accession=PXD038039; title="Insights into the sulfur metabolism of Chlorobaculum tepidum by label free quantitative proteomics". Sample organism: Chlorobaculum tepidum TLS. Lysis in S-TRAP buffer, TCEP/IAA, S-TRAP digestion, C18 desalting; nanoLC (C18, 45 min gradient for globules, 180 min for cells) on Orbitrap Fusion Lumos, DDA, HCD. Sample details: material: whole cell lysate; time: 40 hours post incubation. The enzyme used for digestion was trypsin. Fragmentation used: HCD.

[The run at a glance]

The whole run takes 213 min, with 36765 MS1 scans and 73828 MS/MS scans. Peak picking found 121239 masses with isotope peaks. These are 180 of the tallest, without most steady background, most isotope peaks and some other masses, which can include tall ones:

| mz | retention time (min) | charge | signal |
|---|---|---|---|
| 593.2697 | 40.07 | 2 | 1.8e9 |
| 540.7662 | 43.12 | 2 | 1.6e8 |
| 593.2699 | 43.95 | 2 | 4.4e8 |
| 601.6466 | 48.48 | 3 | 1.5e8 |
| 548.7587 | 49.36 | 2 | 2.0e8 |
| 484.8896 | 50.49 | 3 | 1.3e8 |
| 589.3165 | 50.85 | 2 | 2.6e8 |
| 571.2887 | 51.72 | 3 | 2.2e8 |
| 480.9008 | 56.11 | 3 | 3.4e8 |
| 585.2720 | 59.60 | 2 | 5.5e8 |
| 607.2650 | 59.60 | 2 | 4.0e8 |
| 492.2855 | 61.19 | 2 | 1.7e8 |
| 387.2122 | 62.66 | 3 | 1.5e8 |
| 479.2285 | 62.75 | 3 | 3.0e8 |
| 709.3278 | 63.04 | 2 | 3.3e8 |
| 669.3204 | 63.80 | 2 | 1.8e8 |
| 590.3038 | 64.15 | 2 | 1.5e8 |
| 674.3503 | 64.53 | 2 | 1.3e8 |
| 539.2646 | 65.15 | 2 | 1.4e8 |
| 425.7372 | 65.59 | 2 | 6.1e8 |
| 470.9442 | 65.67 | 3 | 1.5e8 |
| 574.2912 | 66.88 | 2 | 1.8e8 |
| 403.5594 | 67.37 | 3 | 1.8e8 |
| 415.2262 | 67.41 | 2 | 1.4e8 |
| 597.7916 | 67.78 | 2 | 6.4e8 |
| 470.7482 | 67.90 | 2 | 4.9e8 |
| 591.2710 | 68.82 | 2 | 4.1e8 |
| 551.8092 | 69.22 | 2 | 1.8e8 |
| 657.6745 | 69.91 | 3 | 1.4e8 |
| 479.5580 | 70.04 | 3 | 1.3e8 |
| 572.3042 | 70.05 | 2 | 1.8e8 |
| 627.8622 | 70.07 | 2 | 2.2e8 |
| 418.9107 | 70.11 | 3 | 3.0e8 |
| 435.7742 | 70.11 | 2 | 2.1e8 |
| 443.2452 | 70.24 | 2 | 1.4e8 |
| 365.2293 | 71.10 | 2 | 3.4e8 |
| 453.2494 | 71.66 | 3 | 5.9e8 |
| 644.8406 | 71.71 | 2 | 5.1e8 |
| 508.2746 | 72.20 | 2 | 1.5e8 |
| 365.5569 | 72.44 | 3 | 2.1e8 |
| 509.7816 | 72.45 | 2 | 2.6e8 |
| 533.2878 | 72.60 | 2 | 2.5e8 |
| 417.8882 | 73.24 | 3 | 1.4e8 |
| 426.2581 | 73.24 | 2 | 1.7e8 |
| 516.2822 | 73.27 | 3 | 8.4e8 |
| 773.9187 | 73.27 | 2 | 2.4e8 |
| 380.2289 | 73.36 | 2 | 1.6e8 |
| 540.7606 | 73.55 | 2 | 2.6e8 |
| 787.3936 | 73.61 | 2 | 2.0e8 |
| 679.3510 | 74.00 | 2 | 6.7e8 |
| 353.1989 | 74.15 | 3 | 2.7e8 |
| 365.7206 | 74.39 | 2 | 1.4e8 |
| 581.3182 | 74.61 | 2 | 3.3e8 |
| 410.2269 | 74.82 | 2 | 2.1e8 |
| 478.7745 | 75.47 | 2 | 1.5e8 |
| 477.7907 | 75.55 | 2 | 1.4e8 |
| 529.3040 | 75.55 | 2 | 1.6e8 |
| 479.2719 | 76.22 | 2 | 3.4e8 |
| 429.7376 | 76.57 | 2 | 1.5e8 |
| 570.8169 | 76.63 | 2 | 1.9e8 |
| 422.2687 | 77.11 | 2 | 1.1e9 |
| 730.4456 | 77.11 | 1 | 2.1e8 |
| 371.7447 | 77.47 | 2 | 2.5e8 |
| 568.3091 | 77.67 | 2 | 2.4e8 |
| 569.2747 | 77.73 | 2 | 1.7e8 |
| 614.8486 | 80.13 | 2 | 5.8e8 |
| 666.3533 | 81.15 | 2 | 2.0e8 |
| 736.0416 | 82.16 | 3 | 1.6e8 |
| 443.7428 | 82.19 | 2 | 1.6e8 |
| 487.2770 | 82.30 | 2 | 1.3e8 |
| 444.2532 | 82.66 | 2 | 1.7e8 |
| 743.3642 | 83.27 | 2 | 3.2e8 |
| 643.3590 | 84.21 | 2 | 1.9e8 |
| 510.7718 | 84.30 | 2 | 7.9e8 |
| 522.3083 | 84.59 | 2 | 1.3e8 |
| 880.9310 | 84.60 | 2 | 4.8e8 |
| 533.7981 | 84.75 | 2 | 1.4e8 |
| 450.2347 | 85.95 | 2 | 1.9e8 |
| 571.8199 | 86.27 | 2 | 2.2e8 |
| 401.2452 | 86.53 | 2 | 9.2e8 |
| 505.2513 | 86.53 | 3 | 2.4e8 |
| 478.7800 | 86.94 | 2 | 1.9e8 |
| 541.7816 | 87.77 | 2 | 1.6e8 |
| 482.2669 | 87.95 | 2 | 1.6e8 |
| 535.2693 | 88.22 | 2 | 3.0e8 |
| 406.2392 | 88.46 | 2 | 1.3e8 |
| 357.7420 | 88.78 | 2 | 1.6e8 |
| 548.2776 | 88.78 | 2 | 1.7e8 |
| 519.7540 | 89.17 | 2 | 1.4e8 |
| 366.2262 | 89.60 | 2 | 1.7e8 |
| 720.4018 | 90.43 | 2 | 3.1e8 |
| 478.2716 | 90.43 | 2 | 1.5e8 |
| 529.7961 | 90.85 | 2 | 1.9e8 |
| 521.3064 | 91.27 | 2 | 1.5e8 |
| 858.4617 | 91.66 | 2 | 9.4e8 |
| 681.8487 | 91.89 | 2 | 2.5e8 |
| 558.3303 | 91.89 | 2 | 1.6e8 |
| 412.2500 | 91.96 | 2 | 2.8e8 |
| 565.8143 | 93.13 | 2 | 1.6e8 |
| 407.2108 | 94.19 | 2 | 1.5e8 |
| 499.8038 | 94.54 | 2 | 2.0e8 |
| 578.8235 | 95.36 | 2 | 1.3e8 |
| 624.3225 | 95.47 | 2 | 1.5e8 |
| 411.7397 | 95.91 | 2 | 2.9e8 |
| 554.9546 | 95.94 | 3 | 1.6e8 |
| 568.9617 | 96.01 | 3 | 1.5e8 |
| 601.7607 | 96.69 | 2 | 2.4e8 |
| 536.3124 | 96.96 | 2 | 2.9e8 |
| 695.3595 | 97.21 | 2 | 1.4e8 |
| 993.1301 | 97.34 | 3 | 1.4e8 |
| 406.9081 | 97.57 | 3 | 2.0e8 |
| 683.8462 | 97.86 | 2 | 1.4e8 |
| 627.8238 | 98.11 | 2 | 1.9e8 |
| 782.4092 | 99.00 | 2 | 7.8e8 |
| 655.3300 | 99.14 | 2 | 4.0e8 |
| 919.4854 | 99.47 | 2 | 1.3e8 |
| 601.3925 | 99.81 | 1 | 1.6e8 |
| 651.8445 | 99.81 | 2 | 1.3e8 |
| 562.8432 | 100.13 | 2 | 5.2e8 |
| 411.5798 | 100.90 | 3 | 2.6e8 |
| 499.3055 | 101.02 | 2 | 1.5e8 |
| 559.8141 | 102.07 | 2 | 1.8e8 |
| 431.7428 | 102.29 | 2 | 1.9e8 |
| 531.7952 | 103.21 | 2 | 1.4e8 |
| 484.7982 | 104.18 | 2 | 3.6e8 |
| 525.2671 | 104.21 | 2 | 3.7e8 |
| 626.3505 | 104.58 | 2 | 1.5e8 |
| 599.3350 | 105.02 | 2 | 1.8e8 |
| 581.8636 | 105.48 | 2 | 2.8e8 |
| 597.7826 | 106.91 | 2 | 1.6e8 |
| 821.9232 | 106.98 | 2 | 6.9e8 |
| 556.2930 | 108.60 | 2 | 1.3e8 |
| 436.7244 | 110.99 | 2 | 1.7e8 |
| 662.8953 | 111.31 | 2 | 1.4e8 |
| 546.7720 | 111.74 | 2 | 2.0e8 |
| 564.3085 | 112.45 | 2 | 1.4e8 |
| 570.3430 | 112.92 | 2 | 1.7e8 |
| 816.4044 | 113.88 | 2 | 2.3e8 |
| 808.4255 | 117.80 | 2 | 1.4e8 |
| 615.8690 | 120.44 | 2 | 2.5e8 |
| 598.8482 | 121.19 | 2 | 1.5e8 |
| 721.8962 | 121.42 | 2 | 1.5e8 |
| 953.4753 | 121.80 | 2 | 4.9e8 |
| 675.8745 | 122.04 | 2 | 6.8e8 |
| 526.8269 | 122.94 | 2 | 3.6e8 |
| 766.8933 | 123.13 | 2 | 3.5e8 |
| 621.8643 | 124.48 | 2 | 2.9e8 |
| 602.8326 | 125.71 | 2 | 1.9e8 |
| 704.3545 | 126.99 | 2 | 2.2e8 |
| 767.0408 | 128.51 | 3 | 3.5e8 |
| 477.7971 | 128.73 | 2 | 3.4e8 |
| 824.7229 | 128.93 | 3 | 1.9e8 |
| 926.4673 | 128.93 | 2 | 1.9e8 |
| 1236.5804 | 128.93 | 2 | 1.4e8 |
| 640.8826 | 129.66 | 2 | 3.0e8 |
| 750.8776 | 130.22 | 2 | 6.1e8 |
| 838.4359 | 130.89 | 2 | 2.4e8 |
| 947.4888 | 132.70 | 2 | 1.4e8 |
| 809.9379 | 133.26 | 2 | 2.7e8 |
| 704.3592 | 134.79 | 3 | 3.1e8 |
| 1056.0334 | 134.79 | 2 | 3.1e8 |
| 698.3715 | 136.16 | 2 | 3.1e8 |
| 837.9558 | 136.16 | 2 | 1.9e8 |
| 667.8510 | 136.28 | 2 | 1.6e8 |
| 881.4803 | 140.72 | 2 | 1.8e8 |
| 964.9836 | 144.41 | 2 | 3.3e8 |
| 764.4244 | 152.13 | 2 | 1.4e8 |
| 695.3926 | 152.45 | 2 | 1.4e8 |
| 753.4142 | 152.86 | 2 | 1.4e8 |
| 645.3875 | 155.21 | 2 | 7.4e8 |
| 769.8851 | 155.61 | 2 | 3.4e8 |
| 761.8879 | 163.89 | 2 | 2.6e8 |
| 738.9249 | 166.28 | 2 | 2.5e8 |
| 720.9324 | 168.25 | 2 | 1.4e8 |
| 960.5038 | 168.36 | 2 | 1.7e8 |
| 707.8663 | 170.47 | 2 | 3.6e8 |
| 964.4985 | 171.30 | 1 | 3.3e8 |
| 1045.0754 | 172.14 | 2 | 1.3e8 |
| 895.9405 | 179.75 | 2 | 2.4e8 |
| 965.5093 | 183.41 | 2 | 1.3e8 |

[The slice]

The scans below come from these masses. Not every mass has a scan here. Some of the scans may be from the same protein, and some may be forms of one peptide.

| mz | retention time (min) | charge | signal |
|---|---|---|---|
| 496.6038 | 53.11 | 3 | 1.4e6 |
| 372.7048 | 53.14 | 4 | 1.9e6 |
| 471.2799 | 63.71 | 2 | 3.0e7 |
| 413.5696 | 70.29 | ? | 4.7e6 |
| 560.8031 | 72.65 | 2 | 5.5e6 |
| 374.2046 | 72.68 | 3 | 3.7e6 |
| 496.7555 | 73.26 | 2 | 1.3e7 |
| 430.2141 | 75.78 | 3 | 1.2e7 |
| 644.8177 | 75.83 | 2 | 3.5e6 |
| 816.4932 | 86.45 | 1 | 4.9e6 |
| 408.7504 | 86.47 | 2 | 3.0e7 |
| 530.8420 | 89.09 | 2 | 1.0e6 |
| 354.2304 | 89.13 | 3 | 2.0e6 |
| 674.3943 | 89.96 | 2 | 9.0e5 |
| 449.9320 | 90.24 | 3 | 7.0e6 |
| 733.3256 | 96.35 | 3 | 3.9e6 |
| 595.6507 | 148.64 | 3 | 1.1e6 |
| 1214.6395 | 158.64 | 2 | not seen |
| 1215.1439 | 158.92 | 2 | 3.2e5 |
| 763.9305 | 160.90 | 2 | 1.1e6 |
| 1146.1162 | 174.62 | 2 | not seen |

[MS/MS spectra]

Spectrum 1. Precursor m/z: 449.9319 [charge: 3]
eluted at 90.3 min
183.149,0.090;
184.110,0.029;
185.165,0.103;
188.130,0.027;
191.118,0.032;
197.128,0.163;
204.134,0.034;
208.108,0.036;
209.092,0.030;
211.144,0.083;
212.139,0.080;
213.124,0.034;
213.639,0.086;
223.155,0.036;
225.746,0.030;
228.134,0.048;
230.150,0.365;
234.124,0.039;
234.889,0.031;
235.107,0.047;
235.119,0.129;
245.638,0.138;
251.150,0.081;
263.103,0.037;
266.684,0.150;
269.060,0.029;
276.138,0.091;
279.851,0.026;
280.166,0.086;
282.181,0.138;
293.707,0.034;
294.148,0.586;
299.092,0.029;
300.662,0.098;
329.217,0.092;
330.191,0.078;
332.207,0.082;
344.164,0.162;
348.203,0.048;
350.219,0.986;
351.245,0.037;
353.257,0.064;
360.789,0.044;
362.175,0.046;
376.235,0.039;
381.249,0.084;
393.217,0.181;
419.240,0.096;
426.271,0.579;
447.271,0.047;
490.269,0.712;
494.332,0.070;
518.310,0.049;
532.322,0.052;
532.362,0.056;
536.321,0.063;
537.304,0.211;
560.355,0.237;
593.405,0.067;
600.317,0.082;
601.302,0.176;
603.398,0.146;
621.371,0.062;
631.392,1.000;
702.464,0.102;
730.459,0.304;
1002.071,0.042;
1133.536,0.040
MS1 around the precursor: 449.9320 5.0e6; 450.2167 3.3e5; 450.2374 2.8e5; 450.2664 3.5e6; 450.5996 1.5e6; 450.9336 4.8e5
Top candidate: VLHPLAVQPVM(+15.99)K, 99%
Protein: Aspartokinase/homoserine dehydrogenase (CT2030, Q8KAX1)
Annotation:
* 631.39 = b6
* 350.22 = b3
* 490.27 = y4
* 294.15 = y2
* 426.27 = y4-64
* 230.15 = y2-64
* 730.46 = b7
* 560.36 = b5
* 393.22 = y3
* 601.30 = y5-17
* 197.13 = internal-PV
* 344.16 = internal-PVM(+15.99)
* 603.40 = a6
* 282.18 = internal-PLA
* 245.64 = y4^2
* 235.12 = internal-HP
* 185.17 = a2
* 702.46 = a7
* 419.24 = internal-HPLA
* 329.22 = y3-64
* 276.14 = y2-18
* 183.15 = internal-PL-28
* 213.64 = y4-64^2
* 381.25 = internal-PLAV
* 211.14 = internal-PL
* 332.21 = b3-18
* 251.15 = internal-LH
* 532.36 = a5
* 228.13 = internal-VQ
* 348.20 = internal-LHP
* 447.27 = b4
* 223.16 = internal-LH-28

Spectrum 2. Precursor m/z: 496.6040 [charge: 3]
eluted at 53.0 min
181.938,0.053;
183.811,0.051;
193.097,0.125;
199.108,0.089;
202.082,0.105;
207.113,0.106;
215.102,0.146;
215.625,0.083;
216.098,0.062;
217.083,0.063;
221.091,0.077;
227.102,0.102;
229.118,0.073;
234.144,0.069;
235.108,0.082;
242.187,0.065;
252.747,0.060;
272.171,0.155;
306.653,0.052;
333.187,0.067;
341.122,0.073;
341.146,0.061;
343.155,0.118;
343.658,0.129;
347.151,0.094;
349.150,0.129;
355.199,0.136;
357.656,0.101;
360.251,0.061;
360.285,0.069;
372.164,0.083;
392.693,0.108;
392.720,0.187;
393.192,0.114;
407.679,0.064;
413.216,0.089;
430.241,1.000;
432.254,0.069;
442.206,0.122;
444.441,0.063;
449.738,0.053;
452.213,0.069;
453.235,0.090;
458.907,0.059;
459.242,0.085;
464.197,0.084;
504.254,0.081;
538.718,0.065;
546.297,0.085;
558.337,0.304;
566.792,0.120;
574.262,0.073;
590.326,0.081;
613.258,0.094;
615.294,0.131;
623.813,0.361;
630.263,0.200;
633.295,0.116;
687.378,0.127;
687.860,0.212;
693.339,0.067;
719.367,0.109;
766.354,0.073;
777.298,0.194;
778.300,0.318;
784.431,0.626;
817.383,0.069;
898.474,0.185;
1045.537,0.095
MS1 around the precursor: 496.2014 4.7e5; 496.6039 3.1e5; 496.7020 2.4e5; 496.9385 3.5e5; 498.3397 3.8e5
Top candidate: IKNSFNPEKPGTR, 99%
Protein: Aspartokinase/homoserine dehydrogenase (CT2030, Q8KAX1)
Annotation:
* 430.24 = y4
* 784.43 = y7
* 623.81 = y11^2
* 558.34 = y5
* 687.86 = y12^2
* 392.72 = y7^2
* 898.47 = y8
* 355.20 = internal-PEK
* 615.29 = y11-17^2
* 349.15 = internal-NSF
* 687.38 = y6
* 566.79 = y10^2
* 207.11 = y4-17^2
* 202.08 = internal-NS
* 227.10 = internal-PE
* 1045.54 = y9
* 199.11 = internal-PE-28
* 413.22 = y4-17
* 459.24 = y12^3 iso1
* 215.63 = y4^2
* 235.11 = internal-SF
* 590.33 = b5
* 333.19 = y3
* 242.19 = b2
* 341.15 = internal-NPE
* 458.91 = y12^3
* 449.74 = y8^2

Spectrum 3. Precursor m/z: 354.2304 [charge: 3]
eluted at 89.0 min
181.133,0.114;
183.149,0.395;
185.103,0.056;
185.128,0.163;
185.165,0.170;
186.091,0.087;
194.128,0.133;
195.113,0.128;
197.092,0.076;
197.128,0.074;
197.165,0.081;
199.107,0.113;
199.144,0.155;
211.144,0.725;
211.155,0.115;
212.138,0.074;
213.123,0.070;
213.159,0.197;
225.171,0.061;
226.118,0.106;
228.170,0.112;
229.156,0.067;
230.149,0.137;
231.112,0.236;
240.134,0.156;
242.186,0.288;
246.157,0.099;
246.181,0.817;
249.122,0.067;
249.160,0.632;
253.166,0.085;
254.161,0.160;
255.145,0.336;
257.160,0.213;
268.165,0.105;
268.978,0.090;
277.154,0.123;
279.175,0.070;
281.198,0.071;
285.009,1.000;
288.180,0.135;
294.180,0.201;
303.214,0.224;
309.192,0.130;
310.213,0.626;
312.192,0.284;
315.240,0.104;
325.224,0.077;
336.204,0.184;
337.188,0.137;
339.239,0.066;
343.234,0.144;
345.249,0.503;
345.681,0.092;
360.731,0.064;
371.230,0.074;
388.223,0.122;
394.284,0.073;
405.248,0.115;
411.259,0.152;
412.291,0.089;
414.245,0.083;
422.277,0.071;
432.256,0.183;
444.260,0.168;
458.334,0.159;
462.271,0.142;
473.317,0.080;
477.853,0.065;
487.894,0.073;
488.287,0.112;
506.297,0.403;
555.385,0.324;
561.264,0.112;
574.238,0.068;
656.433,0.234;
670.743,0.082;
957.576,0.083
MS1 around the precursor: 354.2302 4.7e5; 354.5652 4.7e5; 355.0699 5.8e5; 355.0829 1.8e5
Top candidate: YLKTPLVVK, 99%
Protein: Aspartokinase/homoserine dehydrogenase (CT2030, Q8KAX1)
Annotation:
* 246.18 = y2
* 249.16 = a2
* 310.21 = internal-PLV
* 345.25 = y3
* 506.30 = b4
* 555.39 = y5
* 312.19 = internal-TPL
* 656.43 = y6
* 294.18 = internal-TPL-18
* 458.33 = y4
* 411.26 = internal-TPLV
* 343.23 = internal-LKT
* 277.15 = b2
* 388.22 = b3-17
* 405.25 = b3
* 228.17 = y2-18
* 488.29 = b4-18
* 325.22 = internal-LKT-18
* 229.16 = y2-17

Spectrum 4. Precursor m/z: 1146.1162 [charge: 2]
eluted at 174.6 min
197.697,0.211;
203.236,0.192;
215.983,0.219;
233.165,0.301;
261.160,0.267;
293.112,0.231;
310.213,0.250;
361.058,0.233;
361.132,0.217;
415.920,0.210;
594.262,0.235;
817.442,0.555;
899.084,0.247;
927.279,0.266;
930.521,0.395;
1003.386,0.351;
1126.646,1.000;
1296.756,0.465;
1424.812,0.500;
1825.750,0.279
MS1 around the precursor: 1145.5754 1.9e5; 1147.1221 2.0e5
Top candidate: FLYETNVGAGLPVINTLNDLK, 90%
Protein: Aspartokinase/homoserine dehydrogenase (CT2030, Q8KAX1)
Annotation:
* 1126.65 = y10
* 817.44 = y7
* 1424.81 = y14
* 1296.76 = y12
* 930.52 = y8
* 233.17 = a2
* 261.16 = b2
* 310.21 = internal-LPV
* 293.11 = internal-YE

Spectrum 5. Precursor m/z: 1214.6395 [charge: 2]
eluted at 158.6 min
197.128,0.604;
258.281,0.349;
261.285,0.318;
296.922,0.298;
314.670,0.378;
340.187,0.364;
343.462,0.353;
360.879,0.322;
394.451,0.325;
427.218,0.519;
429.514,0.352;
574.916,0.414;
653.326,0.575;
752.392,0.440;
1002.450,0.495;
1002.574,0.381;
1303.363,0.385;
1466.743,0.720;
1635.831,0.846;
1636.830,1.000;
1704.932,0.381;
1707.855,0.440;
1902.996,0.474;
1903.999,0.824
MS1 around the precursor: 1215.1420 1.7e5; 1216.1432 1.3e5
Top candidate: VPLESPVAGLNGSENLVVFTTER, 60%
Protein: Aspartokinase/homoserine dehydrogenase (CT2030, Q8KAX1), if the peptide is right
Annotation:
* 1636.83 = y15 iso1
* 1635.83 = y15
* 1904.00 = y18 iso1
* 197.13 = b2
* 653.33 = y5
* 427.22 = internal-PLES
* 1903.00 = y18
* 752.39 = y6
* 340.19 = internal-PLE

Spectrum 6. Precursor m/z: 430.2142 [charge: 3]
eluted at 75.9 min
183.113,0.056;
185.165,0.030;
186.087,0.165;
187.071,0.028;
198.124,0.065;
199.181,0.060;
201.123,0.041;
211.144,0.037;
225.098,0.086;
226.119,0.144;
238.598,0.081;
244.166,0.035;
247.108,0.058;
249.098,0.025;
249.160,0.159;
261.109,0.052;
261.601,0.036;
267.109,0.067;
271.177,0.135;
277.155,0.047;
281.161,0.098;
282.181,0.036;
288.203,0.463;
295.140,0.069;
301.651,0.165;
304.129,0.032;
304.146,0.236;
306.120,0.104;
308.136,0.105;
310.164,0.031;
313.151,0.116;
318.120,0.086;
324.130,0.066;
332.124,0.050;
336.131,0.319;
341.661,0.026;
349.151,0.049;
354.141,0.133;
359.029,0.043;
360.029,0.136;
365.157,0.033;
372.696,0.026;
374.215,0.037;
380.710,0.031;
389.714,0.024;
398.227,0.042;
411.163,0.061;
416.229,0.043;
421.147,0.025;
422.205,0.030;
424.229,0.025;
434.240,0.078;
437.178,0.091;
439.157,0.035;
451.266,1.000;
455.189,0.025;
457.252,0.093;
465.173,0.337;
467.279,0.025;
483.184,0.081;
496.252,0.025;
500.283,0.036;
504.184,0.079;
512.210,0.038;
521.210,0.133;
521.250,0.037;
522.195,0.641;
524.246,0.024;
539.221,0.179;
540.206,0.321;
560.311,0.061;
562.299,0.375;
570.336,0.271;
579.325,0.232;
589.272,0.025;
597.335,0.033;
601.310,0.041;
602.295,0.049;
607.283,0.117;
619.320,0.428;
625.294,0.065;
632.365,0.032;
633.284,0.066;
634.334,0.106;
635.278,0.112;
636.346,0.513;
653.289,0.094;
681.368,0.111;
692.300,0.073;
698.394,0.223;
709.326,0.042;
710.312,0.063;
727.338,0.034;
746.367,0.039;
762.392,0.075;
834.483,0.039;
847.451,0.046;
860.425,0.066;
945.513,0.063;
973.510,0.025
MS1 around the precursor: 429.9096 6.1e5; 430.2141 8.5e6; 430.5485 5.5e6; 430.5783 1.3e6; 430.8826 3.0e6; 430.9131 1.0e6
Top candidate: ESHEGIGQYIR, 98%
Protein: Aspartokinase/homoserine dehydrogenase (CT2030, Q8KAX1)
Annotation:
* 451.27 = y3
* 522.20 = b5-18
* 636.35 = y5
* 288.20 = y2
* 619.32 = y5-17
* 562.30 = y4-17
* 465.17 = b4-18
* 540.21 = b5
* 336.13 = b3-18
* 579.33 = y4
* 186.09 = internal-GQ
* 249.16 = internal-YI-28
* 271.18 = y2-17
* 354.14 = b3
* 635.28 = b6-18
* 306.12 = internal-HEG-18
* 653.29 = b6
* 225.10 = internal-SH
* 483.18 = b4
* 434.24 = y3-17
* 692.30 = b7-18
* 267.11 = internal-HE
* 324.13 = internal-HEG
* 625.29 = a6
* 710.31 = b7
* 411.16 = internal-SHEG
* 349.15 = internal-GQY
* 277.16 = internal-YI
* 512.21 = a5
* 261.60 = b5-18^2
* 310.16 = y5-17^2
* 187.07 = internal-EG
* 455.19 = a4
* 249.10 = internal-HE-18

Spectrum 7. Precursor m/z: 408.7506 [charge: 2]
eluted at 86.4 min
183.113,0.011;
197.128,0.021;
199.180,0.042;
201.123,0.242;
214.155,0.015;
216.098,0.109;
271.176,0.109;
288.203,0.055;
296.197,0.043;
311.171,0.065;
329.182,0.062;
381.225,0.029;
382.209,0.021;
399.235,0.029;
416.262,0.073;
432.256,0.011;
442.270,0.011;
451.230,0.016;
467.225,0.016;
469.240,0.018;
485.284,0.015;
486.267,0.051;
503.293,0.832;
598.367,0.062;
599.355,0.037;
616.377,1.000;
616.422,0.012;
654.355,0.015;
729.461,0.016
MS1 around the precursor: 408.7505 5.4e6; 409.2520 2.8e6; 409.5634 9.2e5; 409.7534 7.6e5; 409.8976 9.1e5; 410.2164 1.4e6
Top candidate: SLISQIR, 99%
Protein: Aspartokinase/homoserine dehydrogenase (CT2030, Q8KAX1)
Annotation:
* 616.38 = y5
* 503.29 = y4
* 201.12 = b2
* 271.18 = y2-17
* 216.10 = internal-SQ
* 416.26 = y3
* 311.17 = internal-ISQ-18
* 598.37 = y5-18
* 329.18 = internal-ISQ
* 288.20 = y2
* 486.27 = y4-17
* 296.20 = b3-18
* 599.36 = y5-17
* 399.24 = y3-17
* 729.46 = y6
* 485.28 = y4-18
* 183.11 = b2-18

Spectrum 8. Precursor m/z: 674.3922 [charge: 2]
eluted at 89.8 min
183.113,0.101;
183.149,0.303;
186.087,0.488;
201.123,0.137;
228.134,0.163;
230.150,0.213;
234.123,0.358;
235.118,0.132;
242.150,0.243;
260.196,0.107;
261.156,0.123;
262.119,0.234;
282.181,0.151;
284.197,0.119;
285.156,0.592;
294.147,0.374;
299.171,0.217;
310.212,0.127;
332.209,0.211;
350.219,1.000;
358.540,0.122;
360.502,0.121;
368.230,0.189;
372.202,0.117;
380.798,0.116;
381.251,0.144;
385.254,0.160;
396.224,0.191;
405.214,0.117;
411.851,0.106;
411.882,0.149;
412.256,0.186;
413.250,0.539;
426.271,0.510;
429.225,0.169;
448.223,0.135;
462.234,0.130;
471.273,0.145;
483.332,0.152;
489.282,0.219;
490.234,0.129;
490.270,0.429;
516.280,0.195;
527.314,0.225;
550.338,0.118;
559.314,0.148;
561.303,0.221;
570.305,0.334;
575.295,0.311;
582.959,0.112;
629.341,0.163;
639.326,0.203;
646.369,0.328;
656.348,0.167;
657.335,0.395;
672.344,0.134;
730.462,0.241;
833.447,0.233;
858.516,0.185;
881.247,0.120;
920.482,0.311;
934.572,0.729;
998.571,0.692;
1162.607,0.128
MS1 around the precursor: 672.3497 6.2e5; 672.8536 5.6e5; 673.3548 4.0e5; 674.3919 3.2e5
The same neutral mass as scan 1, at another charge. Shared peaks include scan 1's b3, b7, y2 and y4.
Top candidate: VLHPLAVQPVM(+15.99)K, 90%
Protein: Aspartokinase/homoserine dehydrogenase (CT2030, Q8KAX1)
Annotation:
* 350.22 = b3
* 934.57 = y9-64
* 998.57 = y9
* 426.27 = y4-64
* 490.27 = y4
* 294.15 = y2
* 730.46 = b7
* 299.17 = internal-AVQ
* 230.15 = y2-64
* 332.21 = b3-18
* 396.22 = internal-AVQP
* 412.26 = internal-LAVQ
* 858.52 = b8
* 282.18 = internal-PLA
* 381.25 = internal-PLAV
* 284.20 = internal-LAV

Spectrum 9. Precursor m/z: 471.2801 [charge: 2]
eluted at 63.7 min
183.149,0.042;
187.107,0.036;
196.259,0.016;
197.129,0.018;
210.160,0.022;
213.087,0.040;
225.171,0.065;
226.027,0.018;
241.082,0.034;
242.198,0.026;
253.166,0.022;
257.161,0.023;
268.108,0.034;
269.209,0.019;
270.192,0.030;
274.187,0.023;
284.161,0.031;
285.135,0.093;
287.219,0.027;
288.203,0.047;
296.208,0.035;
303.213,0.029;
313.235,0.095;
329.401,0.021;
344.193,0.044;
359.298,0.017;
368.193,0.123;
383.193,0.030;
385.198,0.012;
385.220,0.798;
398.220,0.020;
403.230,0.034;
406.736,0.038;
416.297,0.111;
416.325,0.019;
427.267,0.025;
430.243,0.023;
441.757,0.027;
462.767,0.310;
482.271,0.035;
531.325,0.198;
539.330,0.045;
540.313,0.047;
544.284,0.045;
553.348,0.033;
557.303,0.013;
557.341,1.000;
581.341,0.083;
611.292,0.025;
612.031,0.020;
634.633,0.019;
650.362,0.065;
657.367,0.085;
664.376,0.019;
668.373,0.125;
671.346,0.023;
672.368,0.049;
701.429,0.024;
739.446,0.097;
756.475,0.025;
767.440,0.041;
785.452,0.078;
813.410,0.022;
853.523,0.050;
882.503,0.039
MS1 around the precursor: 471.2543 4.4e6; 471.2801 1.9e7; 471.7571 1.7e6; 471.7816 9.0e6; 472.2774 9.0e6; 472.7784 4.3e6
Top candidate: RIDPVSVR, 99%
Protein: Aspartokinase/homoserine dehydrogenase (CT2030, Q8KAX1)
Annotation:
* 557.34 = y5
* 385.22 = b3
* 462.77 = precursor-17^2
* 668.37 = b6
* 368.19 = b3-17
* 739.45 = a7
* 581.34 = b5
* 785.45 = y7
* 650.36 = b6-18
* 672.37 = y6
* 540.31 = y5-17
* 539.33 = y5-18
* 344.19 = y3-17
* 767.44 = b7
* 213.09 = internal-DP
* 187.11 = internal-VS
* 482.27 = b4
* 553.35 = a5
* 284.16 = internal-PVS
* 270.19 = b2
* 242.20 = a2
* 274.19 = y2
* 257.16 = y2-17
* 253.17 = b2-17
* 197.13 = internal-PV
Probable second peptide in the scan: FHINPTGR [z=2] - b2 285.14, b3 398.22, y4 430.24, y5 544.28, y6 657.37

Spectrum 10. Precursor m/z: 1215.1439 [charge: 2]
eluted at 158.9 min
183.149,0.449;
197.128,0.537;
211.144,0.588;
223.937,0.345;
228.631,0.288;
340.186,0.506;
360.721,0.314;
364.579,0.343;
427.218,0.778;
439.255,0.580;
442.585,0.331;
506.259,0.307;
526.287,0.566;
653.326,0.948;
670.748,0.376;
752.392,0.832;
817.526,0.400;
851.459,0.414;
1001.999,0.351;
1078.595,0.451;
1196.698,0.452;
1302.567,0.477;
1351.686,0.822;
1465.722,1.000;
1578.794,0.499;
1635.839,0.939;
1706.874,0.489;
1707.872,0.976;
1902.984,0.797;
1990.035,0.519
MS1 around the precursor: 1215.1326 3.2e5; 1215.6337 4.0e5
Top candidate: VPLESPVAGLNGSENLVVFTTER isolated at M+1, 99%
Protein: Aspartokinase/homoserine dehydrogenase (CT2030, Q8KAX1)
Annotation:
* 1465.72 = y13
* 1707.87 = y16 iso1
* 653.33 = y5
* 1635.84 = y15
* 752.39 = y6
* 1351.69 = y12
* 1902.98 = y18
* 427.22 = internal-PLES
* 211.14 = internal-PL
* 439.26 = b4
* 526.29 = b5
* 197.13 = b2
* 1990.04 = y19
* 340.19 = internal-PLE
* 1578.79 = y14
* 1706.87 = y16
* 1078.60 = y9
* 183.15 = internal-PL-28
* 851.46 = y7
* 506.26 = y4

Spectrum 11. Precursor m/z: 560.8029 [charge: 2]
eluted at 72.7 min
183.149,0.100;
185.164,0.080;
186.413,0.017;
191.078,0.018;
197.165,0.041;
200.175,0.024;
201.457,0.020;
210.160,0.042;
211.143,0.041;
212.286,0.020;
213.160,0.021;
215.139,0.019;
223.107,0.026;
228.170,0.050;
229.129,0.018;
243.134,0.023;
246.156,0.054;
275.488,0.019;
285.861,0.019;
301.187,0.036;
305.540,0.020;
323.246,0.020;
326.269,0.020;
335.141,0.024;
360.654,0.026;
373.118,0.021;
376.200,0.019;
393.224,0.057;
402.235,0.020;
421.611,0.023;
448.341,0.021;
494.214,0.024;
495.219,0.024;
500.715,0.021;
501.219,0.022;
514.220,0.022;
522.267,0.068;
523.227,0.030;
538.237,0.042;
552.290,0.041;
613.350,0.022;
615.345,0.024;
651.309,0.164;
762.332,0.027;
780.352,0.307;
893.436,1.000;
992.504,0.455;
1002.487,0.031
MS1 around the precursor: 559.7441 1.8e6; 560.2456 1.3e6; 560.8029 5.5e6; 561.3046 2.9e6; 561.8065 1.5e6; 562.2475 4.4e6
Top candidate: KVLEEEFAR, 99%
Protein: Aspartokinase/homoserine dehydrogenase (CT2030, Q8KAX1)
Annotation:
* 893.44 = y7
* 992.50 = y8
* 780.35 = y6
* 651.31 = y5
* 185.16 = internal-VL-28
* 522.27 = y4
* 393.22 = y3
* 246.16 = y2
* 228.17 = b2
* 210.16 = b2-18
* 552.29 = precursor-17^2
* 211.14 = b2-17
* 200.18 = a2
* 243.13 = internal-LE
* 501.22 = internal-LEEE
* 213.16 = internal-VL
* 323.25 = b3-18
* 215.14 = internal-LE-28
* 376.20 = y3-17
* 229.13 = y2-17

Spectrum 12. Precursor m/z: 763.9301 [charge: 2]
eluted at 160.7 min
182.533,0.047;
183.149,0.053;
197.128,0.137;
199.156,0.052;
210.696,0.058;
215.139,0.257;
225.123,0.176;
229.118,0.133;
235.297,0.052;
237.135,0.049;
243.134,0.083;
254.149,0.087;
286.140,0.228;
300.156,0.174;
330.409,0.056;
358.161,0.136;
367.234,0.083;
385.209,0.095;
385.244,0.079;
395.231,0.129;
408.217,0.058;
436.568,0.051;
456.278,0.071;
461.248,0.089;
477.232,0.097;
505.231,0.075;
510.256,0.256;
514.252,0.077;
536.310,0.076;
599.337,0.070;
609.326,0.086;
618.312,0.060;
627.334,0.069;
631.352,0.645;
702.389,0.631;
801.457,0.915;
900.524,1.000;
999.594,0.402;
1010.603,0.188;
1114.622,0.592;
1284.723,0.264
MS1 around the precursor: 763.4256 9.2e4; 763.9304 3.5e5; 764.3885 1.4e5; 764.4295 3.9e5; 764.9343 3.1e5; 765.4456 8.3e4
Top candidate: ELGLDVVVAGLANTR, 99%
Protein: Aspartokinase/homoserine dehydrogenase (CT2030, Q8KAX1)
Annotation:
* 900.52 = y9
* 801.46 = y8
* 631.35 = y6
* 702.39 = y7
* 1114.62 = y11
* 999.59 = y10
* 1284.72 = y13
* 215.14 = a2
* 510.26 = b5-18
* 286.14 = internal-GLD
* 225.12 = b2-18
* 300.16 = b3
* 229.12 = internal-LD
* 395.23 = b4-18
* 385.21 = internal-GLDV
* 461.25 = y4
* 609.33 = b6-18
* 243.13 = b2
* 599.34 = a6
* 627.33 = b6

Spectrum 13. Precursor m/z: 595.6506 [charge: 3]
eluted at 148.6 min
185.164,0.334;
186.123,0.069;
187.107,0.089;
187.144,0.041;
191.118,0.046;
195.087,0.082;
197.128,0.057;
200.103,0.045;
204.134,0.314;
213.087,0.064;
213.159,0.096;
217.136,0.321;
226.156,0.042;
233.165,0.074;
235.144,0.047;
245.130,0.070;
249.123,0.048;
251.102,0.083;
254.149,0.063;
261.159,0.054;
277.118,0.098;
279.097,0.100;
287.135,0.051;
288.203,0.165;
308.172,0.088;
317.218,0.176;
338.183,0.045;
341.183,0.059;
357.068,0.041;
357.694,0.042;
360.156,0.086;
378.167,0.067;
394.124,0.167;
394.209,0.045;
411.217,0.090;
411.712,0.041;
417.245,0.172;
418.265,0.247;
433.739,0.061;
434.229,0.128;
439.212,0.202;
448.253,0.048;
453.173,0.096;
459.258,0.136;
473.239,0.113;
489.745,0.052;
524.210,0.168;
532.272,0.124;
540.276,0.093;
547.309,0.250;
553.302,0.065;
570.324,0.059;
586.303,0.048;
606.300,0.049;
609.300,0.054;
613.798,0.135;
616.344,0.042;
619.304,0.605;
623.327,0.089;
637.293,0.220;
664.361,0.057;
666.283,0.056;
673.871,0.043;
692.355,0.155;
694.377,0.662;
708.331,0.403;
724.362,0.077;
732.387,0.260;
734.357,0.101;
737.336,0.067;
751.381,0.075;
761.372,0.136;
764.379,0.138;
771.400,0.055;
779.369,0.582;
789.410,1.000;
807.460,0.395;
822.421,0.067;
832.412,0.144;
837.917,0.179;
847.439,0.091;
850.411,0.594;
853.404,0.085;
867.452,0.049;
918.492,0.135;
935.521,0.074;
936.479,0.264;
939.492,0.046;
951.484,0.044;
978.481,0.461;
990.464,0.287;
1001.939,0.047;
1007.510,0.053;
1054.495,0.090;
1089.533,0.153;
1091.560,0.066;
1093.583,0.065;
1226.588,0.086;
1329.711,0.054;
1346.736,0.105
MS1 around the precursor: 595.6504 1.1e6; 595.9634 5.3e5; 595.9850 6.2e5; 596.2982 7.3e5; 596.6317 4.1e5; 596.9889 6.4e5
Top candidate: MLGHPGVSAQLFETLGK, 99%
Protein: Aspartokinase/homoserine dehydrogenase (CT2030, Q8KAX1)
Annotation:
* 694.38 = y6
* 978.48 = b10
* 807.46 = y7
* 217.14 = a2
* 204.13 = y2
* 547.31 = y5
* 418.27 = y4
* 439.21 = b4
* 317.22 = y3
* 692.36 = b7
* 832.41 = b9-18
* 459.26 = y8-18^2
* 761.37 = b8-18
* 918.49 = y8-17
* 1346.74 = y13
* 540.28 = internal-PGVSAQ
* 411.22 = a4
* 187.11 = y2-17
* 308.17 = internal-LGH
* 360.16 = internal-FET-18
* 935.52 = y8
* 245.13 = b2
* 186.12 = y2-18
* 378.17 = internal-FET
* 1091.56 = b11
* 1093.58 = y10
* 254.15 = internal-PGV
* 341.18 = internal-PGVS
* 664.36 = a7
* 1329.71 = y13-17
* 489.75 = b10^2
* 287.14 = internal-SAQ
* 673.87 = y13^2
Probable second peptide in the scan: AEHDALAAAFGLSDELR [z=3] - y2 288.20, y3 417.25, b4 453.17, b5 524.21, y4 532.27, y5 619.30, b6 637.29, b7 708.33, y6 732.39, b8 779.37, y7 789.41, y8 936.48, y9 1007.51, b11 1054.50

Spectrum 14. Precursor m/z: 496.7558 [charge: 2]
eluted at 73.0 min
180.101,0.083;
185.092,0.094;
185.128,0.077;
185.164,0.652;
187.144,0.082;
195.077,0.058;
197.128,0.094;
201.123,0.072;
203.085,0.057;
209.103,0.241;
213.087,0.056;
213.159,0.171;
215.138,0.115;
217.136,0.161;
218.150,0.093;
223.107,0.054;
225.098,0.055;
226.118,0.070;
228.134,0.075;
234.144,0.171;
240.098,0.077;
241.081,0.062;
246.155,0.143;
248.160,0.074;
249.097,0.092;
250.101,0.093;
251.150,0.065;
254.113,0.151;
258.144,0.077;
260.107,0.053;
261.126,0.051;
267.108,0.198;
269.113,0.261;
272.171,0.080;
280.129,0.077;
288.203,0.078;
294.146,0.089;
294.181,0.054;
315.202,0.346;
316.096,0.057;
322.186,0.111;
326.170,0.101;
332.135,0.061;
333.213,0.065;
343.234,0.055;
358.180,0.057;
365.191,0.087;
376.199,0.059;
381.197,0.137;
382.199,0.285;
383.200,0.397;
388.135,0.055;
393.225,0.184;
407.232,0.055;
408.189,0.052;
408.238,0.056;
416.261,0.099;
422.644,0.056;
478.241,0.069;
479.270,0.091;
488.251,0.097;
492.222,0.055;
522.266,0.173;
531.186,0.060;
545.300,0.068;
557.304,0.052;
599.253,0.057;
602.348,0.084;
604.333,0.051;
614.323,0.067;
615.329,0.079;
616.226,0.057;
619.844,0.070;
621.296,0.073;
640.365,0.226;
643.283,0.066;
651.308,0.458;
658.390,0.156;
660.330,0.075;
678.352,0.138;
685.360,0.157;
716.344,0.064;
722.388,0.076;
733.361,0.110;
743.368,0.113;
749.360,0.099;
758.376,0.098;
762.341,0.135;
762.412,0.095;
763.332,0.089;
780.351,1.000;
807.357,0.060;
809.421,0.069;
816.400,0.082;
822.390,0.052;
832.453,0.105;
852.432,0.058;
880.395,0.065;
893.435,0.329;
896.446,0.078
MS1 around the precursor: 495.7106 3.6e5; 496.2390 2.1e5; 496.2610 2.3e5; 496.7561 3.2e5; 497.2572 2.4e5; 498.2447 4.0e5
Compared with scan 11, this peptide measures about 128.09 Da lighter. Shared peaks include scan 11's y2, y3, y4, y5, y6 and y7.
Top candidate: VLEEEFAR, 99%
Protein: Aspartokinase/homoserine dehydrogenase (CT2030, Q8KAX1)
Annotation:
* 780.35 = y6
* 185.16 = a2
* 651.31 = y5
* 893.44 = y7
* 393.23 = y3
* 522.27 = y4
* 213.16 = b2
* 246.16 = y2
* 762.34 = y6-18
* 376.20 = y3-17
* 388.14 = internal-EEE

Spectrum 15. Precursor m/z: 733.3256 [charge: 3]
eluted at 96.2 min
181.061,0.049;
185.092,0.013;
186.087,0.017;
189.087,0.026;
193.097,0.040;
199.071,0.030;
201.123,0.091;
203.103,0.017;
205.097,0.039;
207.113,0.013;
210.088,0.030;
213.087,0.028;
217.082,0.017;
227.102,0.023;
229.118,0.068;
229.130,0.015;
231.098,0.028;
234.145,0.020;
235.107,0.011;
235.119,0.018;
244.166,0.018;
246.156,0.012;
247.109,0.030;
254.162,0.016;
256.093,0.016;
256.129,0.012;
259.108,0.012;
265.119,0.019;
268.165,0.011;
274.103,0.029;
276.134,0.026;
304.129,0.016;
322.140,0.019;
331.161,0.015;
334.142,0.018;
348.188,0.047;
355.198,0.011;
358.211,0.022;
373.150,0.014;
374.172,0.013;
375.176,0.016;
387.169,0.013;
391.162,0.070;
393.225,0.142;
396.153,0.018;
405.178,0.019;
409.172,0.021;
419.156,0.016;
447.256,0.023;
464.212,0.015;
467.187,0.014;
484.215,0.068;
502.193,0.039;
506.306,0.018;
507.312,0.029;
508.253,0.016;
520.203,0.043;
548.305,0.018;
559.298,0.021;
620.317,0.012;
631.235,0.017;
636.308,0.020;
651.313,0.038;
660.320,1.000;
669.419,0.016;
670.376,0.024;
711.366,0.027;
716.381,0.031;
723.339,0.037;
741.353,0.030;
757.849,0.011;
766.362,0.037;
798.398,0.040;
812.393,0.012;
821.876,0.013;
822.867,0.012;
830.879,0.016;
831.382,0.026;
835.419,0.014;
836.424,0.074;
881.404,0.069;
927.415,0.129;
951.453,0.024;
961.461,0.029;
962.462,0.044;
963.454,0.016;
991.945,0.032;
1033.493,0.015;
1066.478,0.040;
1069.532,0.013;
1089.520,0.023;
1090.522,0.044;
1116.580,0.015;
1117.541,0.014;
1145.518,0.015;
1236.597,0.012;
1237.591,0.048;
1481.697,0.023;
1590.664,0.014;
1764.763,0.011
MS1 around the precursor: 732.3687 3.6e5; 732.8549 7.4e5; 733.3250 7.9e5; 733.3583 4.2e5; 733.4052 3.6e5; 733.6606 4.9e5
Top candidate: ESGYTEPDPRDDLSGADFAR, 99%
Protein: Aspartokinase/homoserine dehydrogenase (CT2030, Q8KAX1)
Annotation:
* 660.32 = y12^2
* 393.23 = y3
* 201.12 = internal-LS
* 836.42 = y8
* 391.16 = internal-GADF
* 881.40 = y16^2
* 229.12 = internal-DL
* 484.22 = internal-DPRD
* 520.20 = b5-18
* 1066.48 = y10
* 651.31 = y12-18^2
* 766.36 = y14^2
* 723.34 = y7
* 247.11 = internal-YT-18
* 199.07 = b2-18
* 274.10 = b3
* 231.10 = internal-TE
* 213.09 = internal-PD
* 189.09 = a2
* 831.38 = y15^2 iso1
* 951.45 = y9
* 227.10 = internal-EP
* 409.17 = internal-SGYT
* 636.31 = y6
* 265.12 = internal-YT
* 322.14 = internal-GYT
* 405.18 = internal-ADFA
* 334.14 = internal-ADF
* 203.10 = internal-TE-28
* 217.08 = b2
* 254.16 = internal-PR
* 419.16 = b4-18
* 256.09 = b3-18
* 304.13 = internal-GYT-18
* 830.88 = y15^2
* 508.25 = y4
* 229.13 = y2-17
* 185.09 = internal-PD-28
* 821.88 = y15-18^2
* 246.16 = y2
* 757.85 = y14-17^2

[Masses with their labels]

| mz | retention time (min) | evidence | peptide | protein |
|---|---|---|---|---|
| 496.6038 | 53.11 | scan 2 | IKNSFNPEKPGTR | Aspartokinase/homoserine dehydrogenase (Q8KAX1) |
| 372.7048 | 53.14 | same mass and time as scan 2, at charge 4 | IKNSFNPEKPGTR | Aspartokinase/homoserine dehydrogenase (Q8KAX1) |
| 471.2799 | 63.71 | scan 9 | RIDPVSVR | Aspartokinase/homoserine dehydrogenase (Q8KAX1) |
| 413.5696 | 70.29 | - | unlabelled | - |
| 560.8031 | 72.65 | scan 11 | KVLEEEFAR | Aspartokinase/homoserine dehydrogenase (Q8KAX1) |
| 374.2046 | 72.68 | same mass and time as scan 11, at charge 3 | KVLEEEFAR | Aspartokinase/homoserine dehydrogenase (Q8KAX1) |
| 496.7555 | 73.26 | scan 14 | VLEEEFAR | Aspartokinase/homoserine dehydrogenase (Q8KAX1) |
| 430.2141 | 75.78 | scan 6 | ESHEGIGQYIR | Aspartokinase/homoserine dehydrogenase (Q8KAX1) |
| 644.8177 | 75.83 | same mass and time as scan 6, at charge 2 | ESHEGIGQYIR | Aspartokinase/homoserine dehydrogenase (Q8KAX1) |
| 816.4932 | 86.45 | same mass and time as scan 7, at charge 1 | SLISQIR | Aspartokinase/homoserine dehydrogenase (Q8KAX1) |
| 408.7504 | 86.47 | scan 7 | SLISQIR | Aspartokinase/homoserine dehydrogenase (Q8KAX1) |
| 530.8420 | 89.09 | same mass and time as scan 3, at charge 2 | YLKTPLVVK | Aspartokinase/homoserine dehydrogenase (Q8KAX1) |
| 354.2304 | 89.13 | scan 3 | YLKTPLVVK | Aspartokinase/homoserine dehydrogenase (Q8KAX1) |
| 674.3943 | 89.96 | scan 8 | VLHPLAVQPVM(+15.99)K | Aspartokinase/homoserine dehydrogenase (Q8KAX1) |
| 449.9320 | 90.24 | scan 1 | VLHPLAVQPVM(+15.99)K | Aspartokinase/homoserine dehydrogenase (Q8KAX1) |
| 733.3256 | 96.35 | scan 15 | ESGYTEPDPRDDLSGADFAR | Aspartokinase/homoserine dehydrogenase (Q8KAX1) |
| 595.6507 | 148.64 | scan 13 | MLGHPGVSAQLFETLGK | Aspartokinase/homoserine dehydrogenase (Q8KAX1) |
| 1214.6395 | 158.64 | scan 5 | VPLESPVAGLNGSENLVVFTTER (uncertain) | Aspartokinase/homoserine dehydrogenase (Q8KAX1), if the peptide is right |
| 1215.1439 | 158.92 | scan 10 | VPLESPVAGLNGSENLVVFTTER isolated at M+1 | Aspartokinase/homoserine dehydrogenase (Q8KAX1) |
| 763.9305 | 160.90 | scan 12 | ELGLDVVVAGLANTR | Aspartokinase/homoserine dehydrogenase (Q8KAX1) |
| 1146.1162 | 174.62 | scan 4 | FLYETNVGAGLPVINTLNDLK | Aspartokinase/homoserine dehydrogenase (Q8KAX1) |

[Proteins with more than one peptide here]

- Scans 1, 2, 3, 4, 6, 7, 8, 9, 10, 11, 12, 13, 14 and 15: 13 peptides of Aspartokinase/homoserine dehydrogenase (CT2030, Q8KAX1). These scans cover residues 261-272, 279-291, 372-380, 386-393, 406-422, 479-485, 494-508, 530-540, 604-624, 663-682 and 762-793 of its 818 residues. Scan 5 may belong here too.